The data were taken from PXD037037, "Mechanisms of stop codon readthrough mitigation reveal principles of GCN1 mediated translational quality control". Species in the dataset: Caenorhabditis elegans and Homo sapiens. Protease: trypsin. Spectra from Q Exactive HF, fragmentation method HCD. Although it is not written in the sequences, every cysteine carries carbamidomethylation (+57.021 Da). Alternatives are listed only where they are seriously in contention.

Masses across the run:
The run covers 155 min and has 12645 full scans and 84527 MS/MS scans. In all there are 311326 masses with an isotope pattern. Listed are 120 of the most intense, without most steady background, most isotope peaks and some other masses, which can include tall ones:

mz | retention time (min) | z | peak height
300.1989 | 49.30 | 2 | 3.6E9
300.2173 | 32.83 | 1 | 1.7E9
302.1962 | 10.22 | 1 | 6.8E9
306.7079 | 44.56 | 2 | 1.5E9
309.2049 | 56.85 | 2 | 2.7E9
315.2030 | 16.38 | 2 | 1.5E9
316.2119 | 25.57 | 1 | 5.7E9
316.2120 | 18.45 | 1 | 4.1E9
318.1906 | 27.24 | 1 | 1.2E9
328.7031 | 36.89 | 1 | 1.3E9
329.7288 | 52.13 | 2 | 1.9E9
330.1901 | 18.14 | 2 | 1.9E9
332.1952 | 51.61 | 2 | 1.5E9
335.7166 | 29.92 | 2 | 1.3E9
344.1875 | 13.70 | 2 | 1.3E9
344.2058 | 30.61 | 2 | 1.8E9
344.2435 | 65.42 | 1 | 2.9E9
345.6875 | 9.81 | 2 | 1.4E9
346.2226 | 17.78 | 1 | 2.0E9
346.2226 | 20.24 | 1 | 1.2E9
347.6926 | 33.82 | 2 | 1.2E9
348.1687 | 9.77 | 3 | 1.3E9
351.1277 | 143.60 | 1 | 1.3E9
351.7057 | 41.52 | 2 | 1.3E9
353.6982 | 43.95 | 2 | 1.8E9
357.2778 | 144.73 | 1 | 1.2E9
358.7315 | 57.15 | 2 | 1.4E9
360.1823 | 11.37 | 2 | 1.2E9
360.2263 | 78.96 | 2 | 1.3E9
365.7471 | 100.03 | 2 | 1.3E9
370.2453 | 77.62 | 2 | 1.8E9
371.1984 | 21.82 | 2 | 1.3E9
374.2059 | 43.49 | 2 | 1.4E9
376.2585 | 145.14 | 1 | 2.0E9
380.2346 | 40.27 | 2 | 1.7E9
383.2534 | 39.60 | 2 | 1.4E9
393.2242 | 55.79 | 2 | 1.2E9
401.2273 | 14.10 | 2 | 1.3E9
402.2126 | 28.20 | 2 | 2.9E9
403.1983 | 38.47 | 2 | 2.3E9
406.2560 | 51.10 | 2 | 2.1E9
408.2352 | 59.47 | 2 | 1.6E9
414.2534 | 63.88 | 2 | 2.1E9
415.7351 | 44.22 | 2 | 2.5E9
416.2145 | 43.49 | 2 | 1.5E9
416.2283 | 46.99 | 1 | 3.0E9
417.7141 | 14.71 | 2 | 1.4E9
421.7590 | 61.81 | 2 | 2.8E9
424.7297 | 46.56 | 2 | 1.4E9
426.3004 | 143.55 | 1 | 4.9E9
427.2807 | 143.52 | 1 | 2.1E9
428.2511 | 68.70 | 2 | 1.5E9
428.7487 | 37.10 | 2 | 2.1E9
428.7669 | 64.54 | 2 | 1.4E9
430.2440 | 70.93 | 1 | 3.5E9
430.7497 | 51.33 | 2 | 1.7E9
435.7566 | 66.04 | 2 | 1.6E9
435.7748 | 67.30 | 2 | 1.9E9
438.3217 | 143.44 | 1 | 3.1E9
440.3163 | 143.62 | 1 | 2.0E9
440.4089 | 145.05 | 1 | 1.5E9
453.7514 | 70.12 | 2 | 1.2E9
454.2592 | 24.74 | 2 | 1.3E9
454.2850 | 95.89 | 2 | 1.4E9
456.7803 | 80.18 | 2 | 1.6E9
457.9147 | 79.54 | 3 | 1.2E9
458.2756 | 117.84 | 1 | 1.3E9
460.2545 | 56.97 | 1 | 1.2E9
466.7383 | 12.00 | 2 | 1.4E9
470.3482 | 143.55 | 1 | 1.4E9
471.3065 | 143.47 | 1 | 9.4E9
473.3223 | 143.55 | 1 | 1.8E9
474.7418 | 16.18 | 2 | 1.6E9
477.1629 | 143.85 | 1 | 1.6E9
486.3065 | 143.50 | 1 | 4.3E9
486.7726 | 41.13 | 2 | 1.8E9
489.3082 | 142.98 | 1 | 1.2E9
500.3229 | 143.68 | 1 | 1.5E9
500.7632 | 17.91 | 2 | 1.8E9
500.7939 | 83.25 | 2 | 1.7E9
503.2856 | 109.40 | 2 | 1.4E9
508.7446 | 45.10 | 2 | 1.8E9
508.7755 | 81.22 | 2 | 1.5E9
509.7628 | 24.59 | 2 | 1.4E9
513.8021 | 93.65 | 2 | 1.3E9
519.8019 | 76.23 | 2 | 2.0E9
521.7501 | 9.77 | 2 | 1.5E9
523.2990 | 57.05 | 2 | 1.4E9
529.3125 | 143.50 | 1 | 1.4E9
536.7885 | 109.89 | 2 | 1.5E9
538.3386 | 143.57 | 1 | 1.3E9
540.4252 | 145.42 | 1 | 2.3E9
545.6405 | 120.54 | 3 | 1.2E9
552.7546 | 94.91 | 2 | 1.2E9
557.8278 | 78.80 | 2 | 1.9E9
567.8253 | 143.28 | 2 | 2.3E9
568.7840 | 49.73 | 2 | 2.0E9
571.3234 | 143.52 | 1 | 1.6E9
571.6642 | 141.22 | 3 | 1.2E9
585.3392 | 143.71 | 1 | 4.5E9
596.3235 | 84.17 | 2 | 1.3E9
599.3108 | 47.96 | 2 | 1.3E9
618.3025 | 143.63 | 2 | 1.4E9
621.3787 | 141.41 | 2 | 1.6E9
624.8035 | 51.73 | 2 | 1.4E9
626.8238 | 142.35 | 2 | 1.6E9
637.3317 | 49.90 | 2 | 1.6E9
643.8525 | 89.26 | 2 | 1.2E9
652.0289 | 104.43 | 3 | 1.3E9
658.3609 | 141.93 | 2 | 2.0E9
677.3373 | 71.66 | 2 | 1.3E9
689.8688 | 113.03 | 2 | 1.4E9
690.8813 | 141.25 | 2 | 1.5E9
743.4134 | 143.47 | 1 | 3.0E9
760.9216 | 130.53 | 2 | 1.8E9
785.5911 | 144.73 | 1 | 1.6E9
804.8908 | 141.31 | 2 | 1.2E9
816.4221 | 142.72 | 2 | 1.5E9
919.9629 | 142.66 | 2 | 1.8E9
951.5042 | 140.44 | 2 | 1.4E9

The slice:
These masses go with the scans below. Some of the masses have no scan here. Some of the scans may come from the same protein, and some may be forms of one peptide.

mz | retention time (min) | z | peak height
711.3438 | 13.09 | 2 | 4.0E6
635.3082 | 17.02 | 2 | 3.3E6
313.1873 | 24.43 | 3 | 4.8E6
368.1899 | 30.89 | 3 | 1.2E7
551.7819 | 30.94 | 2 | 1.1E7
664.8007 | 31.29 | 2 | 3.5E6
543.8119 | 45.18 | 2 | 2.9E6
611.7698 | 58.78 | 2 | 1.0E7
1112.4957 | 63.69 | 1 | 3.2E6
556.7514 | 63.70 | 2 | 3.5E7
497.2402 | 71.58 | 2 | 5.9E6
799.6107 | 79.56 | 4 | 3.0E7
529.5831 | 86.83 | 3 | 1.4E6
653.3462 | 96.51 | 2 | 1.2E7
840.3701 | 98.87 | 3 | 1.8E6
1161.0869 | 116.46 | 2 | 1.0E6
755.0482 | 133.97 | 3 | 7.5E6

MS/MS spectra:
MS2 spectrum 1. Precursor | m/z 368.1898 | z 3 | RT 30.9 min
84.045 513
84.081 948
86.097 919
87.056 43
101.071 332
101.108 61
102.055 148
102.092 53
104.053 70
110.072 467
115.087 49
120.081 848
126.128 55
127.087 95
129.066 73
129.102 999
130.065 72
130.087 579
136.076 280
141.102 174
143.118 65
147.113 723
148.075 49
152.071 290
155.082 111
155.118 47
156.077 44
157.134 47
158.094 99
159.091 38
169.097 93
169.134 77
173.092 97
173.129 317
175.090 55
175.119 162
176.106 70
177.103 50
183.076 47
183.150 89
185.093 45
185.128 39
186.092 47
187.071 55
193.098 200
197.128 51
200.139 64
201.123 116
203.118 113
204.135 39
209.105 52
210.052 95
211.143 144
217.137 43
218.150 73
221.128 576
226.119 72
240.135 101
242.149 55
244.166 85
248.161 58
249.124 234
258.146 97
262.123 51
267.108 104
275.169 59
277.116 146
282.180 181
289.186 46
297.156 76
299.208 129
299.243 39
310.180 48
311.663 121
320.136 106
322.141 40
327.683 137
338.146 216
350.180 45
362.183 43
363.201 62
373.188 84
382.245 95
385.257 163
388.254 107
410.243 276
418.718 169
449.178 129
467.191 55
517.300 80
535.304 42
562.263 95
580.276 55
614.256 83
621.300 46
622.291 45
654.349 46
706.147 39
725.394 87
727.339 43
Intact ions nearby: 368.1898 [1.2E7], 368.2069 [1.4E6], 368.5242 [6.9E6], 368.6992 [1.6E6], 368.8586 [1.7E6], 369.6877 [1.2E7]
Ions assigned: 129.102 = y1-H2O; 84.081 = immonium K-NH3; 86.097 = immonium L/I; 120.081 = immonium F; 147.113 = y1; 130.087 = y1-NH3; 221.128 = a2; 84.045 = immonium E-H2O; 110.072 = immonium H; 101.071 = immonium Q; 249.124 = b2; 338.146 = internal EAH; 418.718 = y7-H2O 2+; 102.055 = immonium E; 327.683 = y5 2+; 388.254 = y3; 320.136 = internal EAH-H2O; 258.146 = y2-NH3; 725.394 = y6; 517.300 = y4; 363.201 = y6 2+; 101.108 = immonium K; 275.169 = y2; 467.191 = internal EAHE; 654.349 = y5; 362.183 = prec-H2O 3+
Putative IDs: {"TFEAHELQK": "confident, 99%"}

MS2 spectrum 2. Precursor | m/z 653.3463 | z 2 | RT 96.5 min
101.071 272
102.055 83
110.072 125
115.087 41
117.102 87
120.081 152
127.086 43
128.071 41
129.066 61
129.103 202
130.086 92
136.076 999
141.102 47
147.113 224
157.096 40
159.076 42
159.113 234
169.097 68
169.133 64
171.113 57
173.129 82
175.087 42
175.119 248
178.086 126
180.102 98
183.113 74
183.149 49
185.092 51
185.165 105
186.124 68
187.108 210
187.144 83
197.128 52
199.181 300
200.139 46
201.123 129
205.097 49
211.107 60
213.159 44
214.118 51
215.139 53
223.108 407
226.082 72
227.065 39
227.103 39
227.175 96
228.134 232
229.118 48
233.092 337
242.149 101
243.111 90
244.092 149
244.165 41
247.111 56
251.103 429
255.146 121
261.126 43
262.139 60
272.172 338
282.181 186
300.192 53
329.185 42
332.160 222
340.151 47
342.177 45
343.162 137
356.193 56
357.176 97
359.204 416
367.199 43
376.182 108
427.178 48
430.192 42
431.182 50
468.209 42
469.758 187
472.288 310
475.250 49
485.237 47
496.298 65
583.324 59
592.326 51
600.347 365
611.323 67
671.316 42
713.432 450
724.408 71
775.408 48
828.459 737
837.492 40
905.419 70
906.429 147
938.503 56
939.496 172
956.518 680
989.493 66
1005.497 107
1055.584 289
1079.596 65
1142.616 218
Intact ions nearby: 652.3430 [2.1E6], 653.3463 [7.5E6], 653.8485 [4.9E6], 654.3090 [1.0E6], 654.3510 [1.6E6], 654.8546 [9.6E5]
Ions assigned: 136.076 = immonium Y; 828.459 = y7; 956.518 = y8; 713.432 = y6; 251.103 = b2; 359.204 = y3; 223.108 = a2; 600.347 = y5; 272.172 = y2; 233.092 = b2-H2O; 472.288 = y4; 1055.584 = y9; 101.071 = immonium Q; 175.119 = y1; 228.134 = internal VQ; 332.160 = b3-H2O; 1142.616 = y10; 469.758 = y8-H2O 2+; 939.496 = y8-NH3; 244.092 = internal QD; 343.162 = internal VQD; 201.123 = internal LS; 255.146 = y2-NH3; 242.149 = internal LQ; 357.176 = internal QDL; 173.129 = internal LS-CO; 183.113 = internal LS-H2O; 583.324 = y5-NH3; 938.503 = y8-H2O; 185.092 = internal SP; 229.118 = internal DL; 485.237 = internal QDLQ; 200.139 = internal VQ-CO; 342.177 = y3-NH3; 430.192 = internal SVQD; 157.096 = internal SP-CO
Putative IDs: {"YSVQDLQLSPR": "confident, 99%"}
Probably mixed in: VSIVSLDDVNDK [z=2] - 147.113 = y1; 187.108 = b2; 262.139 = y2; 300.192 = b3; 376.182 = y3; 475.250 = y4; 905.419 = y8

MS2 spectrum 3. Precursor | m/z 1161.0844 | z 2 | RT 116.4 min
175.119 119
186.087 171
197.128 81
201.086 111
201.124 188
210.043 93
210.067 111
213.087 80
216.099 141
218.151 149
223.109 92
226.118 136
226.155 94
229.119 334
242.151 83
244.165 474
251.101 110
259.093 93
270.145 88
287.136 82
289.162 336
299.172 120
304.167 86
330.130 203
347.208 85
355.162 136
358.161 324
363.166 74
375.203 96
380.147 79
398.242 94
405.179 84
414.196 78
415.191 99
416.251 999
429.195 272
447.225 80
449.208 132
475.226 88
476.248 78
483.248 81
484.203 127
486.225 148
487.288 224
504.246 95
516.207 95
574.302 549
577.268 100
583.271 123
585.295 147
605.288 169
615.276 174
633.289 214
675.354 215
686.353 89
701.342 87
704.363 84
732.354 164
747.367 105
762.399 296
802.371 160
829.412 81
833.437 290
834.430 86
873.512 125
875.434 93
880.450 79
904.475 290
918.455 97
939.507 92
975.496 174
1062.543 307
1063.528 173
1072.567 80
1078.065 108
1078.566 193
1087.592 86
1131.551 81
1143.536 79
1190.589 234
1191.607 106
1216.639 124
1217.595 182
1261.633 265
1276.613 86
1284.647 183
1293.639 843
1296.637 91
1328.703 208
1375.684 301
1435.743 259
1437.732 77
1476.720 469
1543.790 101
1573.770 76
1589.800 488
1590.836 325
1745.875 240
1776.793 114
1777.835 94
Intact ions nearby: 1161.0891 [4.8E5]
Ions assigned: 416.251 = y4; 1589.800 = y17; 1476.720 = y16; 229.119 = b2; 358.161 = b3; 1062.543 = y12; 1375.684 = y15; 762.399 = y8; 833.437 = y9; 904.475 = y10; 429.195 = b4; 1261.633 = y14; 1745.875 = y19; 1190.589 = y13; 487.288 = y5; 633.289 = b6; 330.130 = internal EEA; 201.124 = a2; 615.276 = b6-H2O; 975.496 = y11; 605.288 = a6; 732.354 = b7; 218.151 = y2; 415.191 = internal TNAQ; 375.203 = internal AFGV; 398.242 = y4-H2O; 270.145 = internal APT; 304.167 = internal FGV; 704.363 = a7; 405.179 = internal EAFG; 287.136 = internal TNA; 1131.551 = b11
Putative IDs: {"VEEAFGVLTNAQSAAASTSAPTAK": "confident, 99%"}

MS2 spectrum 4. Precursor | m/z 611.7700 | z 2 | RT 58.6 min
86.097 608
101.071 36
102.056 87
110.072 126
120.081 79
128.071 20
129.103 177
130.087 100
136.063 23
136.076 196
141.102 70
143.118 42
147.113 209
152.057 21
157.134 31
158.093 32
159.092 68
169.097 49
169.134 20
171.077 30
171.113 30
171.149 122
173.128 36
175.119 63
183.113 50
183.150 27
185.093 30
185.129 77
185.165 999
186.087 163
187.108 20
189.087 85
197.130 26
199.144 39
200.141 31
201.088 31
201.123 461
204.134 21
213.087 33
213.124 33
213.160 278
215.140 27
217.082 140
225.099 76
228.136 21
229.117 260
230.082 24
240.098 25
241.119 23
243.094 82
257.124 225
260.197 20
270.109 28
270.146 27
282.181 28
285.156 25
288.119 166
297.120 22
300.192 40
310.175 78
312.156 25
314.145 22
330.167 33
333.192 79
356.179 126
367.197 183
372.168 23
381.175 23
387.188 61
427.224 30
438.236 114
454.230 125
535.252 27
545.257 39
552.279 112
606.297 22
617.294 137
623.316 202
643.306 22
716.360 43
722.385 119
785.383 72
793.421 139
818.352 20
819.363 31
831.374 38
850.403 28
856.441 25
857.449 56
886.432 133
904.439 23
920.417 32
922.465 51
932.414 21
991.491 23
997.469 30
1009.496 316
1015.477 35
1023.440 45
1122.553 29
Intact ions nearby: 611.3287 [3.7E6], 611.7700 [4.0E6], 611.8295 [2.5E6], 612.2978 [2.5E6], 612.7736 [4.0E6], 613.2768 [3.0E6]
Ions assigned: no assignments
Putative IDs: no reliable match

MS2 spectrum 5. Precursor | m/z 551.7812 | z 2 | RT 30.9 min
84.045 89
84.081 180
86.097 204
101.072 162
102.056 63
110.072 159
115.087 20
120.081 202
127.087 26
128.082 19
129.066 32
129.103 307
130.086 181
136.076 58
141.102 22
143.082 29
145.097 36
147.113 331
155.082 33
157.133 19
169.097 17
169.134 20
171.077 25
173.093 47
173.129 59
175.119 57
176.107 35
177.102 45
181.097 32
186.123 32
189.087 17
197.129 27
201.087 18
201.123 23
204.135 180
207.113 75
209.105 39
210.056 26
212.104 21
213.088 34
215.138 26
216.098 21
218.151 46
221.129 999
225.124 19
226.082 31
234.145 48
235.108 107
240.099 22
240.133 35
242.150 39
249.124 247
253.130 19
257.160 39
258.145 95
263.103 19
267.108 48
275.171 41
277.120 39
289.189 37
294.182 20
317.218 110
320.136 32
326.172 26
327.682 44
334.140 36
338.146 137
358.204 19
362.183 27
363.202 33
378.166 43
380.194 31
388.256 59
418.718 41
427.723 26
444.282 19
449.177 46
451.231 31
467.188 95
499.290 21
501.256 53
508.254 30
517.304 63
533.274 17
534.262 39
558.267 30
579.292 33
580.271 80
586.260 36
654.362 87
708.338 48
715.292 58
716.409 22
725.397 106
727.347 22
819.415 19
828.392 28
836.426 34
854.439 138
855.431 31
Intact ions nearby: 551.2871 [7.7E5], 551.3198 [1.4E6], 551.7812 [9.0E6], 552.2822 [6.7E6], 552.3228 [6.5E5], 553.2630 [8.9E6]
Same neutral mass as scan 1, at another charge and at about the same time. The peaks in common include scan 1's y1, y2, y3, y4, y5, y5 2+, y6 and y6 2+.
Ions assigned: 221.129 = a2; 147.113 = y1; 129.103 = y1-H2O; 249.124 = b2; 86.097 = immonium L/I; 120.081 = immonium F; 130.086 = y1-NH3; 84.081 = immonium K-NH3; 101.072 = immonium Q; 110.072 = immonium H; 854.439 = y7; 338.146 = internal EAH; 725.397 = y6; 467.188 = internal EAHE; 258.145 = y2-NH3; 84.045 = immonium E-H2O; 654.362 = y5; 102.056 = immonium E; 517.304 = y4; 388.256 = y3; 501.256 = y8 2+; 267.108 = internal HE; 173.093 = internal EA-CO; 327.682 = y5 2+; 378.166 = b3; 418.718 = y7-H2O 2+; 275.171 = y2; 209.105 = internal AH; 257.160 = y2-H2O; 277.120 = internal FE; 242.150 = internal LQ; 586.260 = b5; 836.426 = y7-H2O; 363.202 = y6 2+; 320.136 = internal EAH-H2O; 451.231 = internal AHEL; 380.194 = internal HEL; 558.267 = a5; 508.254 = internal HELQ; 828.392 = b7; 362.183 = internal HEL-H2O; 427.723 = y7 2+; 499.290 = y4-H2O; 201.087 = internal EA
Putative IDs: {"TFEAHELQK": "confident, 99%"}

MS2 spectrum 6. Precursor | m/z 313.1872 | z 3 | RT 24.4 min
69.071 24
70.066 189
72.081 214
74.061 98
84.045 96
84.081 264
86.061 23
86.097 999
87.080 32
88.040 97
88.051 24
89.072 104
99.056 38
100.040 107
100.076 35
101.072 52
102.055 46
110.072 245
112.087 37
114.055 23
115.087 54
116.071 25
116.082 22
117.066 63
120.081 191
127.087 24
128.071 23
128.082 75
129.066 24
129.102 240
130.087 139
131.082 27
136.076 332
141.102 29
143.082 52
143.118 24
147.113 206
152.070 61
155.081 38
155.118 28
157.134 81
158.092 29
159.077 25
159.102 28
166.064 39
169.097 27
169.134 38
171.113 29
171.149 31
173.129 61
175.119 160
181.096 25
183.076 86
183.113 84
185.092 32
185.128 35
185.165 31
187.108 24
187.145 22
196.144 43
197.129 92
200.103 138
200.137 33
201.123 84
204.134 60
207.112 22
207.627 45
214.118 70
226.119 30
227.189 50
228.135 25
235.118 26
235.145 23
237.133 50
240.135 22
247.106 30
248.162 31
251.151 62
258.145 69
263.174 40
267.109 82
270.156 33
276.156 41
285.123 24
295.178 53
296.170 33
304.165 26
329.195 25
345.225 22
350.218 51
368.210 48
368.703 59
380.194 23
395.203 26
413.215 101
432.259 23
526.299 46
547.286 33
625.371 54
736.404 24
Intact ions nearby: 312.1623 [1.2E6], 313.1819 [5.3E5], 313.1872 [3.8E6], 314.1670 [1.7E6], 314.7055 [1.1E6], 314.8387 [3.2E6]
Ions assigned: 86.097 = immonium L/I; 84.081 = immonium K-NH3; 110.072 = immonium H; 129.102 = y1-H2O; 72.081 = immonium V; 147.113 = y1; 130.087 = y1-NH3; 413.215 = y3; 74.061 = y1 2+; 84.045 = immonium E-H2O; 157.134 = a2; 258.145 = y2-H2O; 368.703 = y6-NH3 2+; 625.371 = y5; 295.178 = b3-H2O; 101.072 = immonium Q; 350.218 = internal VIH; 368.210 = y6-H2O 2+; 102.055 = immonium E; 526.299 = y4; 276.156 = y2; 185.128 = b2; 395.203 = y3-H2O; 736.404 = y6-NH3; 380.194 = internal IHE; 207.112 = y3 2+
Putative IDs: {"LAQVIHEK": "confident, 99%"}

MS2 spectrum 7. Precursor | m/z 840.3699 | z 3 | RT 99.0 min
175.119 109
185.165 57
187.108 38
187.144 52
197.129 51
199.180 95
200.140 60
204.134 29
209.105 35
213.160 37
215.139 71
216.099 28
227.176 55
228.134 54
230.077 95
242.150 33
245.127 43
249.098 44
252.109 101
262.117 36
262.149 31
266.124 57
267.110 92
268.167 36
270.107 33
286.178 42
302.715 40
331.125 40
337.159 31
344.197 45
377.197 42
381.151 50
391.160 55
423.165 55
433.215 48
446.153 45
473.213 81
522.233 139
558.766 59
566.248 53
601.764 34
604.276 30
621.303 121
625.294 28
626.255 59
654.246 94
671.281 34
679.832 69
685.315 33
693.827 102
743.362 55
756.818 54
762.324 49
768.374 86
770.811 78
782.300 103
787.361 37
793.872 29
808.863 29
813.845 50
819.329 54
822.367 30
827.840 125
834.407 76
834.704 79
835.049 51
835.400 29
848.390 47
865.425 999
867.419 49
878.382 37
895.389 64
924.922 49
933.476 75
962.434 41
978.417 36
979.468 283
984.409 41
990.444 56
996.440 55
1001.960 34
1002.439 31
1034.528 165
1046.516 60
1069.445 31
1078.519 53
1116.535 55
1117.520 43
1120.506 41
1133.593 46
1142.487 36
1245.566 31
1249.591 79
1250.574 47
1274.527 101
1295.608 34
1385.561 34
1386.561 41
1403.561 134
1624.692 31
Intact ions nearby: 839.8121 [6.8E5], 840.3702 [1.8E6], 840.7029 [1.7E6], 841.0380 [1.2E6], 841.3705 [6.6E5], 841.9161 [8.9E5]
Ions assigned: no assignments
Putative IDs: no peptide assigned

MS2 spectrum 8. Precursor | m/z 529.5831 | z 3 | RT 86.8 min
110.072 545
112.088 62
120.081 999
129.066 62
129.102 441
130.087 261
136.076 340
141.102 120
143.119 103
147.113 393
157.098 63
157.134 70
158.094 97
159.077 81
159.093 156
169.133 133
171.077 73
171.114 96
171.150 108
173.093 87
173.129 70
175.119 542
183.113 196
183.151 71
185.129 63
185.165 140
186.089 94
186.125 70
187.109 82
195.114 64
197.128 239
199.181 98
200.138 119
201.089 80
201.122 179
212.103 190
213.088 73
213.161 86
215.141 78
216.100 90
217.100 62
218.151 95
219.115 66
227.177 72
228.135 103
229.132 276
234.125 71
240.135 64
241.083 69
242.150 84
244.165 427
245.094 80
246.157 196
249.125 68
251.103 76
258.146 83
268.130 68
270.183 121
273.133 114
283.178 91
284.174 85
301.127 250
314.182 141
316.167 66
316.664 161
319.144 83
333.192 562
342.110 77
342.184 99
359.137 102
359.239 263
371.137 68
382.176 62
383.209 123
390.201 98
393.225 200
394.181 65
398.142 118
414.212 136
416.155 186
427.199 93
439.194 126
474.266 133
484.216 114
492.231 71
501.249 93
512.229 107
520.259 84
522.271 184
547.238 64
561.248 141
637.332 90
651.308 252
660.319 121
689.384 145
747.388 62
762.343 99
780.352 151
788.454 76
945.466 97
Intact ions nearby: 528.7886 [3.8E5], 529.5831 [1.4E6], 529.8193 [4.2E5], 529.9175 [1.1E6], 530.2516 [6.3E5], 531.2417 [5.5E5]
Ions assigned: 120.081 = immonium F; 110.072 = immonium H; 175.119 = y1; 136.076 = immonium Y; 229.132 = y2-NH3; 651.308 = y5; 393.225 = y3; 246.157 = y2; 522.271 = y4; 780.352 = y6; 561.248 = b4; 414.212 = b3; 660.319 = b5; 762.343 = y6-H2O; 158.094 = y1-NH3; 394.181 = internal M(+15.99)VF; 547.238 = internal YHM(+15.99)V; 112.088 = immonium R-NH3
Putative IDs: {"IYHM(+15.99)VFEEEFAR": "confident, 99%"}

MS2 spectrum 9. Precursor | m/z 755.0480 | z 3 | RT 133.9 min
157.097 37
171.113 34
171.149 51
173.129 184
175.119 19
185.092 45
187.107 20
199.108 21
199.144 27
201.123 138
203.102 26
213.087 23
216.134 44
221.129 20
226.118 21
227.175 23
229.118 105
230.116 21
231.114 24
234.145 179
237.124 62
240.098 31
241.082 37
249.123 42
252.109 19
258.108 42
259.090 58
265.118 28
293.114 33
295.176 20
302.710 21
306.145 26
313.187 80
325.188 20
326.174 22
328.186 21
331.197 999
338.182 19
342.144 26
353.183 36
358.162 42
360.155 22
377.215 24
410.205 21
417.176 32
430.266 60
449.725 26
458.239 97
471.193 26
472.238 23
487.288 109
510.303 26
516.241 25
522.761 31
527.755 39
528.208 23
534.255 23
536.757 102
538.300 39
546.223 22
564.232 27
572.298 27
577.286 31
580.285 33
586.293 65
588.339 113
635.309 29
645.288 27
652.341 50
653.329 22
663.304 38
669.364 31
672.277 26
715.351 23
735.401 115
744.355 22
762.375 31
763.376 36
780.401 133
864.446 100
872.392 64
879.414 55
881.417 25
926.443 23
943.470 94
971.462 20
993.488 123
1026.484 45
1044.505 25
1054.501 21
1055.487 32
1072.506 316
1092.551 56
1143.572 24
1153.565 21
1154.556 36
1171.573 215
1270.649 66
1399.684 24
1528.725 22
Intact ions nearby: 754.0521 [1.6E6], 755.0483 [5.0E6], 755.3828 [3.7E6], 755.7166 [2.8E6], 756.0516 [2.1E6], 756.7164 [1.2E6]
Ions assigned: 331.197 = y3; 1072.506 = b9; 1171.573 = b10; 173.129 = a2; 234.145 = y2; 201.123 = b2; 780.401 = b7; 993.488 = y9; 735.401 = y7; 588.339 = y6; 487.288 = y5; 229.118 = internal EV; 536.757 = b9 2+; 864.446 = y8; 943.470 = b8; 313.187 = y3-H2O; 1270.649 = b11; 586.293 = b10 2+; 430.266 = y4; 259.090 = internal EE; 1092.551 = y10; 171.149 = internal VV-CO; 652.341 = b6; 185.092 = internal PS; 216.134 = y2-H2O; 358.162 = internal VEE; 249.123 = internal FT; 538.300 = b5; 527.755 = b9-H2O 2+; 241.082 = internal EE-H2O; 157.097 = y3-H2O 2+; 763.376 = b7-NH3; 1154.556 = b10-NH3; 293.114 = internal YE; 1055.487 = b9-NH3; 577.286 = b10-H2O 2+; 635.309 = b6-NH3; 265.118 = internal YE-CO; 199.144 = internal VV; 510.303 = a5; 306.145 = internal FTG; 1044.505 = a9; 1399.684 = b12; 231.114 = internal FT-H2O; 1143.572 = a10; 926.443 = b8-NH3; 472.238 = b8 2+; 1528.725 = b13; 1054.501 = b9-H2O; 1153.565 = b10-H2O; 328.186 = internal EVV; 221.129 = internal FT-CO; 252.109 = internal HN; 338.182 = internal SLH
Putative IDs: {"SLSLHNQYEVVEEFTGVPSK": "confident, 99%"}

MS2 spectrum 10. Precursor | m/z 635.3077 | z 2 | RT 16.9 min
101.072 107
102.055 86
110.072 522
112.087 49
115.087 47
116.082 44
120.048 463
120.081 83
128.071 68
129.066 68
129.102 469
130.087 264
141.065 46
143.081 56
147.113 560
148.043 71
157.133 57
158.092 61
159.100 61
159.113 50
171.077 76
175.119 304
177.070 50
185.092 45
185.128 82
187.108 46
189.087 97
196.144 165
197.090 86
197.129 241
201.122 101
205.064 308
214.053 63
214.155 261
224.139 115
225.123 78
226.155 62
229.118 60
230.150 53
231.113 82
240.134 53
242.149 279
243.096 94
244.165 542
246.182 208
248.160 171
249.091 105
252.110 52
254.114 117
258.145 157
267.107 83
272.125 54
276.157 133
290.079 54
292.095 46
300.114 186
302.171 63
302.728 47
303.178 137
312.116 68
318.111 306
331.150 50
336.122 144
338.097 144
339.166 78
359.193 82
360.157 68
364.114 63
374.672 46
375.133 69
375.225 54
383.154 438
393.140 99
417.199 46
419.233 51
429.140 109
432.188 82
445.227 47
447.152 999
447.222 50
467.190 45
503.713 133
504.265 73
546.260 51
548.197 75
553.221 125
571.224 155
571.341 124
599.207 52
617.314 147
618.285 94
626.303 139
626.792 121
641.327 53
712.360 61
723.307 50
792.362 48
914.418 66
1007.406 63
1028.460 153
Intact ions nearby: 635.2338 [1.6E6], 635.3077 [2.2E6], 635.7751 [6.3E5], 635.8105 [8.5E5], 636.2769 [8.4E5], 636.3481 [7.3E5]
Ions assigned: 147.113 = y1; 110.072 = immonium H; 129.102 = y1-H2O; 242.149 = b2; 130.087 = y1-NH3; 214.155 = a2; 246.182 = y2; 1028.460 = y9; 626.303 = prec-H2O 2+; 503.713 = b9-H2O 2+; 626.792 = prec-NH3 2+; 224.139 = b2-H2O; 101.072 = a1; 102.055 = immonium E; 339.166 = b3-NH3; 225.123 = b2-NH3; 504.265 = y4; 914.418 = y8; 1007.406 = b9-NH3; 712.360 = y6; 375.225 = y3; 641.327 = y5; 374.672 = b7-H2O 2+; 467.190 = internal AHEE
Putative IDs: {"QLNSDAHEEVK": "confident, 99%"}

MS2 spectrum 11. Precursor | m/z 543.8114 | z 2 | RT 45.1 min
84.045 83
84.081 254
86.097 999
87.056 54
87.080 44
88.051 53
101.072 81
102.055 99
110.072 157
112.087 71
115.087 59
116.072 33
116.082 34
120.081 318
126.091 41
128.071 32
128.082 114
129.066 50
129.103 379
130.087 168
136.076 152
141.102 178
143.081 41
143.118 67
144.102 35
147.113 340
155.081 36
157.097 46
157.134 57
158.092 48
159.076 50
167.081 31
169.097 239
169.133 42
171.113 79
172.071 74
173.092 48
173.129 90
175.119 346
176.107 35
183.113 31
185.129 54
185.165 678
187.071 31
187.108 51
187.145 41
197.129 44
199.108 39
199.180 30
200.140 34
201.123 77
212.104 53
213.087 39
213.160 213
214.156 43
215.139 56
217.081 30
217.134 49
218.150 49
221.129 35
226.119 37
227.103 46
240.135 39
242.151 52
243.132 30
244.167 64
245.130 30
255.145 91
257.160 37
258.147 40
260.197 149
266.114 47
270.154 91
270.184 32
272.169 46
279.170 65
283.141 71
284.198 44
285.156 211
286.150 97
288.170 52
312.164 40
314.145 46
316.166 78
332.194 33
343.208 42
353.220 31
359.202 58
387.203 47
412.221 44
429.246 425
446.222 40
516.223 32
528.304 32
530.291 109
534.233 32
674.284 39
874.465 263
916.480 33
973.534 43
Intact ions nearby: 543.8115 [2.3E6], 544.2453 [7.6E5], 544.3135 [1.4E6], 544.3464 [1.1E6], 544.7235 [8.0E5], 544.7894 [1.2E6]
Ions assigned: 86.097 = immonium L/I; 185.165 = a2; 429.246 = y4; 129.103 = y1-H2O; 147.113 = y1; 874.465 = y9; 84.081 = immonium K-NH3; 213.160 = b2; 130.087 = y1-NH3; 530.291 = y5; 201.123 = y2-NH3; 283.141 = internal PNA; 87.056 = immonium N; 218.150 = y2; 412.221 = y4-NH3; 973.534 = y10; 200.140 = y2-H2O; 332.194 = y3; 270.184 = b3
Putative IDs: {"IVGSSITPNAK": "confident, 99%"}

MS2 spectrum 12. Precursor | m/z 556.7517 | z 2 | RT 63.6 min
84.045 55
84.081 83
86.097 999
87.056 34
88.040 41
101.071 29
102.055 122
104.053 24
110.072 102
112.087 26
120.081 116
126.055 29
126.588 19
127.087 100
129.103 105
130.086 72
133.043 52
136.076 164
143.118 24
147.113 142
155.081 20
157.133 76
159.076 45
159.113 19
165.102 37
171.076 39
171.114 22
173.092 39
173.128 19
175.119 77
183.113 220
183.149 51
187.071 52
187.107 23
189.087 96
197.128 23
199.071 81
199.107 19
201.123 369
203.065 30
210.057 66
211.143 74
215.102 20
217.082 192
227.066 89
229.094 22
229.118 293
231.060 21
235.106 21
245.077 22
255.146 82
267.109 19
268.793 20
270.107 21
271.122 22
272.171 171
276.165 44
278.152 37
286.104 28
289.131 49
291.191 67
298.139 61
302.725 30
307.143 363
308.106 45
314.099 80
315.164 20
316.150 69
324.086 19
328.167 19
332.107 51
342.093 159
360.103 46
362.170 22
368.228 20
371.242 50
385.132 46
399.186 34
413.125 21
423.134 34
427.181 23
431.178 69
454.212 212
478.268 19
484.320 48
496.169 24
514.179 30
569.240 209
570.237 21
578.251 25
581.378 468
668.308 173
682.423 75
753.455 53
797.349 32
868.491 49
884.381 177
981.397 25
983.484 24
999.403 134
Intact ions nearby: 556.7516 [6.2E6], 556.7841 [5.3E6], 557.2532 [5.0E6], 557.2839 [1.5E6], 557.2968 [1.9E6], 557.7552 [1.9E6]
Ions assigned: 86.097 = immonium L/I; 201.123 = a2; 307.143 = y2; 229.118 = b2; 454.212 = y3; 569.240 = y4; 217.082 = internal SE; 884.381 = y7; 668.308 = y5; 147.113 = y1; 999.403 = y8; 102.055 = immonium E; 120.081 = immonium F; 129.103 = y1-H2O; 189.087 = internal SE-CO; 84.081 = immonium K-NH3; 199.071 = internal SE-H2O; 314.099 = internal DSE-H2O; 130.086 = y1-NH3; 316.150 = b3; 431.178 = internal DSEV; 298.139 = b3-H2O; 84.045 = immonium E-H2O; 133.043 = immonium C(cam); 332.107 = internal DSE; 289.131 = y2-H2O; 308.106 = internal FC; 88.040 = immonium D; 423.134 = internal DFC; 797.349 = y6; 203.065 = internal DS; 981.397 = y8-H2O; 187.107 = internal VD-CO; 427.181 = b4-H2O; 362.170 = internal VDF; 215.102 = internal VD
Putative IDs: {"LDSEVDFCK": "confident, 99%"}
Probably mixed in: EDDATPLVPR [z=2] - 175.119 = y1; 245.077 = b2; 272.171 = y2; 360.103 = b3; 371.242 = y3; 484.320 = y4; 581.378 = y5; 682.423 = y6; 868.491 = y8

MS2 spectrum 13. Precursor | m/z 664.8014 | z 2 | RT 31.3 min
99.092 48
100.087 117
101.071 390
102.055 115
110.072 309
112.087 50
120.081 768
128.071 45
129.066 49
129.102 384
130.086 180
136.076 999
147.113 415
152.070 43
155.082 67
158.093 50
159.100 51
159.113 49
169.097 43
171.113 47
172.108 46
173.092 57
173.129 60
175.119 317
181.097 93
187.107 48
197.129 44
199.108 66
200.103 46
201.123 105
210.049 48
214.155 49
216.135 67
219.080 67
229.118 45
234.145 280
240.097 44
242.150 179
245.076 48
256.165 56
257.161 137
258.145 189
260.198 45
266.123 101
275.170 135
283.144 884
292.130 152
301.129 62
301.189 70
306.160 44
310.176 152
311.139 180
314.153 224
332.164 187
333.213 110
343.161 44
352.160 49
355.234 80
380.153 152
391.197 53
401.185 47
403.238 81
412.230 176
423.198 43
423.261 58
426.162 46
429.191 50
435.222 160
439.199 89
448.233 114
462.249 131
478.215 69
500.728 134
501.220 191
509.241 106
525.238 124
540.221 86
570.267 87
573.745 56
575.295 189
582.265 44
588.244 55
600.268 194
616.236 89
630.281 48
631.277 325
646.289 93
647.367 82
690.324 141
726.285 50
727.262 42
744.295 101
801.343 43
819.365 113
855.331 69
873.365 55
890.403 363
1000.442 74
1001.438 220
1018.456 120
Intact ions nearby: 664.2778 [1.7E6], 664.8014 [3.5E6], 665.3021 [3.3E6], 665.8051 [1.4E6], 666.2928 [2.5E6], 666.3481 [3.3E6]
Ions assigned: 136.076 = immonium Y; 283.144 = a2; 120.081 = immonium F; 147.113 = y1; 101.071 = immonium Q; 129.102 = y1-H2O; 890.403 = y7; 110.072 = immonium H; 1001.438 = y8-NH3; 501.220 = y8-NH3 2+; 575.295 = y4; 258.145 = y2-NH3; 130.086 = y1-NH3; 311.139 = b2; 412.230 = y3; 292.130 = internal YQ; 690.324 = y5; 257.161 = y2-H2O; 275.170 = y2; 500.728 = y8-H2O 2+; 1018.456 = y8; 102.055 = immonium E; 819.365 = y6; 266.123 = internal HQ; 439.199 = b3; 1000.442 = y8-H2O; 301.129 = internal YH; 873.365 = y7-NH3; 429.191 = internal YHQ; 245.076 = internal ED; 401.185 = y6-H2O 2+; 172.108 = internal QA-CO; 200.103 = internal QA; 582.265 = y9-H2O 2+; 801.343 = y6-H2O
Putative IDs: {"FYQAEDYHQK": "confident, 99%"}

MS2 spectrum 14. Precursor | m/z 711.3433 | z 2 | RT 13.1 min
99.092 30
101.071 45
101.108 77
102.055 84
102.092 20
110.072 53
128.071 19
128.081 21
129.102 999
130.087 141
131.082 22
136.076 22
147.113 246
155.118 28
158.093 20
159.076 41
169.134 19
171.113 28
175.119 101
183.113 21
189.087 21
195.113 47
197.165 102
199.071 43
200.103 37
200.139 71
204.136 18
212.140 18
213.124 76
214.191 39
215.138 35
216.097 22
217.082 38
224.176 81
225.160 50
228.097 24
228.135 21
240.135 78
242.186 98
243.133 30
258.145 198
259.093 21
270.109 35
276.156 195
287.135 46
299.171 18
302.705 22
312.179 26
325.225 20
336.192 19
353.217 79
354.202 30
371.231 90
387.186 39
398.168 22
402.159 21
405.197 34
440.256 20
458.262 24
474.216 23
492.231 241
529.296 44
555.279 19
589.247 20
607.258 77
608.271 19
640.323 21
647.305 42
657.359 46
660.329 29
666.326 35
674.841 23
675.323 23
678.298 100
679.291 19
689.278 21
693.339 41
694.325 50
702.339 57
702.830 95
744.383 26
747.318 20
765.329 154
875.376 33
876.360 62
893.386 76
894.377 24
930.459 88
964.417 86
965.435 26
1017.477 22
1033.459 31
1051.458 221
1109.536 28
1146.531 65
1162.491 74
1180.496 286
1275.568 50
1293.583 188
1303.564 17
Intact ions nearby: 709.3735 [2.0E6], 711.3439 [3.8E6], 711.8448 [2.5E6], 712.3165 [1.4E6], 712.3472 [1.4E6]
Ions assigned: 129.102 = y1-H2O; 1180.496 = y11; 147.113 = y1; 492.231 = y4; 1051.458 = y10; 258.145 = y2-H2O; 276.156 = y2; 1293.583 = y12; 765.329 = y7; 130.087 = y1-NH3; 678.298 = y6; 242.186 = b2; 702.830 = prec-NH3 2+; 371.231 = b3; 930.459 = b9; 964.417 = y9; 102.055 = immonium E; 224.176 = b2-H2O; 353.217 = b3-H2O; 101.108 = a1; 607.258 = y5; 893.386 = y8; 1162.491 = y11-H2O; 1146.531 = b11; 876.360 = y8-NH3; 702.339 = prec-H2O 2+; 225.160 = b2-NH3; 1275.568 = b12; 287.135 = internal SAQ; 657.359 = b6; 101.071 = immonium Q; 529.296 = b5; 199.071 = internal ES-H2O; 647.305 = y12 2+; 159.076 = internal SA; 387.186 = y3-H2O; 214.191 = a2; 217.082 = internal ES; 200.103 = internal AQ; 215.138 = internal LE-CO; 405.197 = y3; 875.376 = y8-H2O; 1033.459 = y10-H2O; 354.202 = b3-NH3; 243.133 = internal LE; 744.383 = b7; 458.262 = b4; 474.216 = y4-H2O; 1017.477 = b10; 131.082 = internal SA-CO; 216.097 = internal QS; 189.087 = internal ES-CO; 402.159 = internal QSAD; 640.323 = b6-NH3; 259.093 = internal EE; 589.247 = y5-H2O; 440.256 = b4-H2O; 747.318 = y7-H2O
Putative IDs: {"KLESAQSADSEEK": "confident, 99%"}

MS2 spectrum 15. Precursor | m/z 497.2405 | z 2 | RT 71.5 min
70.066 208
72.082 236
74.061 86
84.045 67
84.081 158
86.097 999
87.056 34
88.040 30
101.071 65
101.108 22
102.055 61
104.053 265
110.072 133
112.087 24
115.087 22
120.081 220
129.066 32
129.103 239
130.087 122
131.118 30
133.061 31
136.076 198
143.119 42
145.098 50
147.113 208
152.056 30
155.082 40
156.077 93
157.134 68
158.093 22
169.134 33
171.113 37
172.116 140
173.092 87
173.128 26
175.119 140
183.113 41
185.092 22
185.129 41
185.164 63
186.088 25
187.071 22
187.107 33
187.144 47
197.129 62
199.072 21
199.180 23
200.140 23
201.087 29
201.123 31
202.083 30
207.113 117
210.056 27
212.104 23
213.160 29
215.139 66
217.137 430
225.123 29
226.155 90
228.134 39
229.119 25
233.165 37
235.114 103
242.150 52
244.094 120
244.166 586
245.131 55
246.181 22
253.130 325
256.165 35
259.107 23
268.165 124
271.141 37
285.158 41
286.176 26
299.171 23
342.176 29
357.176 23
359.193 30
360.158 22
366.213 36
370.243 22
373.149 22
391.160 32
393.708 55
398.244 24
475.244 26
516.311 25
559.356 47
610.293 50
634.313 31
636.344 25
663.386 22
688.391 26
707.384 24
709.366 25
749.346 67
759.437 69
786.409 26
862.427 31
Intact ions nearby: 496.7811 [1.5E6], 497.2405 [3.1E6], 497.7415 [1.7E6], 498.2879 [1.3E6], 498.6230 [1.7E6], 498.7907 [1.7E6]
Ions assigned: 86.097 = immonium L/I; 244.166 = y2; 217.137 = a2; 104.053 = immonium M; 129.103 = y1-H2O; 120.081 = immonium F; 147.113 = y1; 70.066 = immonium P; 84.081 = immonium K-NH3; 130.087 = y1-NH3; 244.094 = internal DQ; 226.155 = y2-H2O; 84.045 = immonium Q-NH3; 749.346 = y6; 101.071 = immonium Q; 245.131 = b2; 391.160 = internal DQF; 201.123 = internal LD-CO; 862.427 = y7; 634.313 = y5; 88.040 = immonium D; 359.193 = y3; 229.119 = internal LD; 357.176 = internal LDQ; 101.108 = immonium K; 360.158 = b3
Putative IDs: {"MLDQFDPK": "confident, 98%"}

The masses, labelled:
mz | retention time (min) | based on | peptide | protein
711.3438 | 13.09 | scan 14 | KLESAQSADSEEK | AMPK1_CBM domain-containing protein (H2L049)
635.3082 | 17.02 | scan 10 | QLNSDAHEEVK | AMPK1_CBM domain-containing protein (H2L049)
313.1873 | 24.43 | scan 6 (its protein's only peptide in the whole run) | LAQVIHEK | rmd-3 (rests on one peptide)
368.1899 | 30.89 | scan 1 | TFEAHELQK | egl-4
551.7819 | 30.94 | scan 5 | TFEAHELQK | egl-4
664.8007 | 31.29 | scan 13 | FYQAEDYHQK | msra-1
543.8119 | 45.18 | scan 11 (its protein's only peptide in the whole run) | IVGSSITPNAK | Glycine N-acyltransferase-like protein (Q95ZT6) (rests on one peptide)
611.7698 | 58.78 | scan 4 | unknown | -
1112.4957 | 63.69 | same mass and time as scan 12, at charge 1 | LDSEVDFCK | col-81
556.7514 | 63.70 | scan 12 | LDSEVDFCK | col-81
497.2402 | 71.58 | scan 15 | MLDQFDPK | faxc-2
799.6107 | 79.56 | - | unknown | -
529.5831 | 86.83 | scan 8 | IYHM(+15.99)VFEEEFAR | eif-3.I
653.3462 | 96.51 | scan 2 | YSVQDLQLSPR | eif-3.I
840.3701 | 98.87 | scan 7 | unknown | -
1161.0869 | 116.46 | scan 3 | VEEAFGVLTNAQSAAASTSAPTAK | pab-2
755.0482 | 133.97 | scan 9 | SLSLHNQYEVVEEFTGVPSK | col-81

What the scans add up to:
- Scans 2 and 8: 2 peptides of Eukaryotic translation initiation factor 3 subunit I (eif-3.I, Q965S8). These scans cover residues 191-201 and 271-282 of its 327 residues.
- Scans 9 and 12: 2 peptides of Nematode cuticle collagen N-terminal domain-containing protein (col-81, Q20135). These scans cover residues 51-59 and 62-81 of its 306 residues.
- Scans 10 and 14: 2 peptides of AMPK1_CBM domain-containing protein (CELE_F46H5.7, H2L049). These scans cover residues 207-219 and 287-297 of its 578 residues.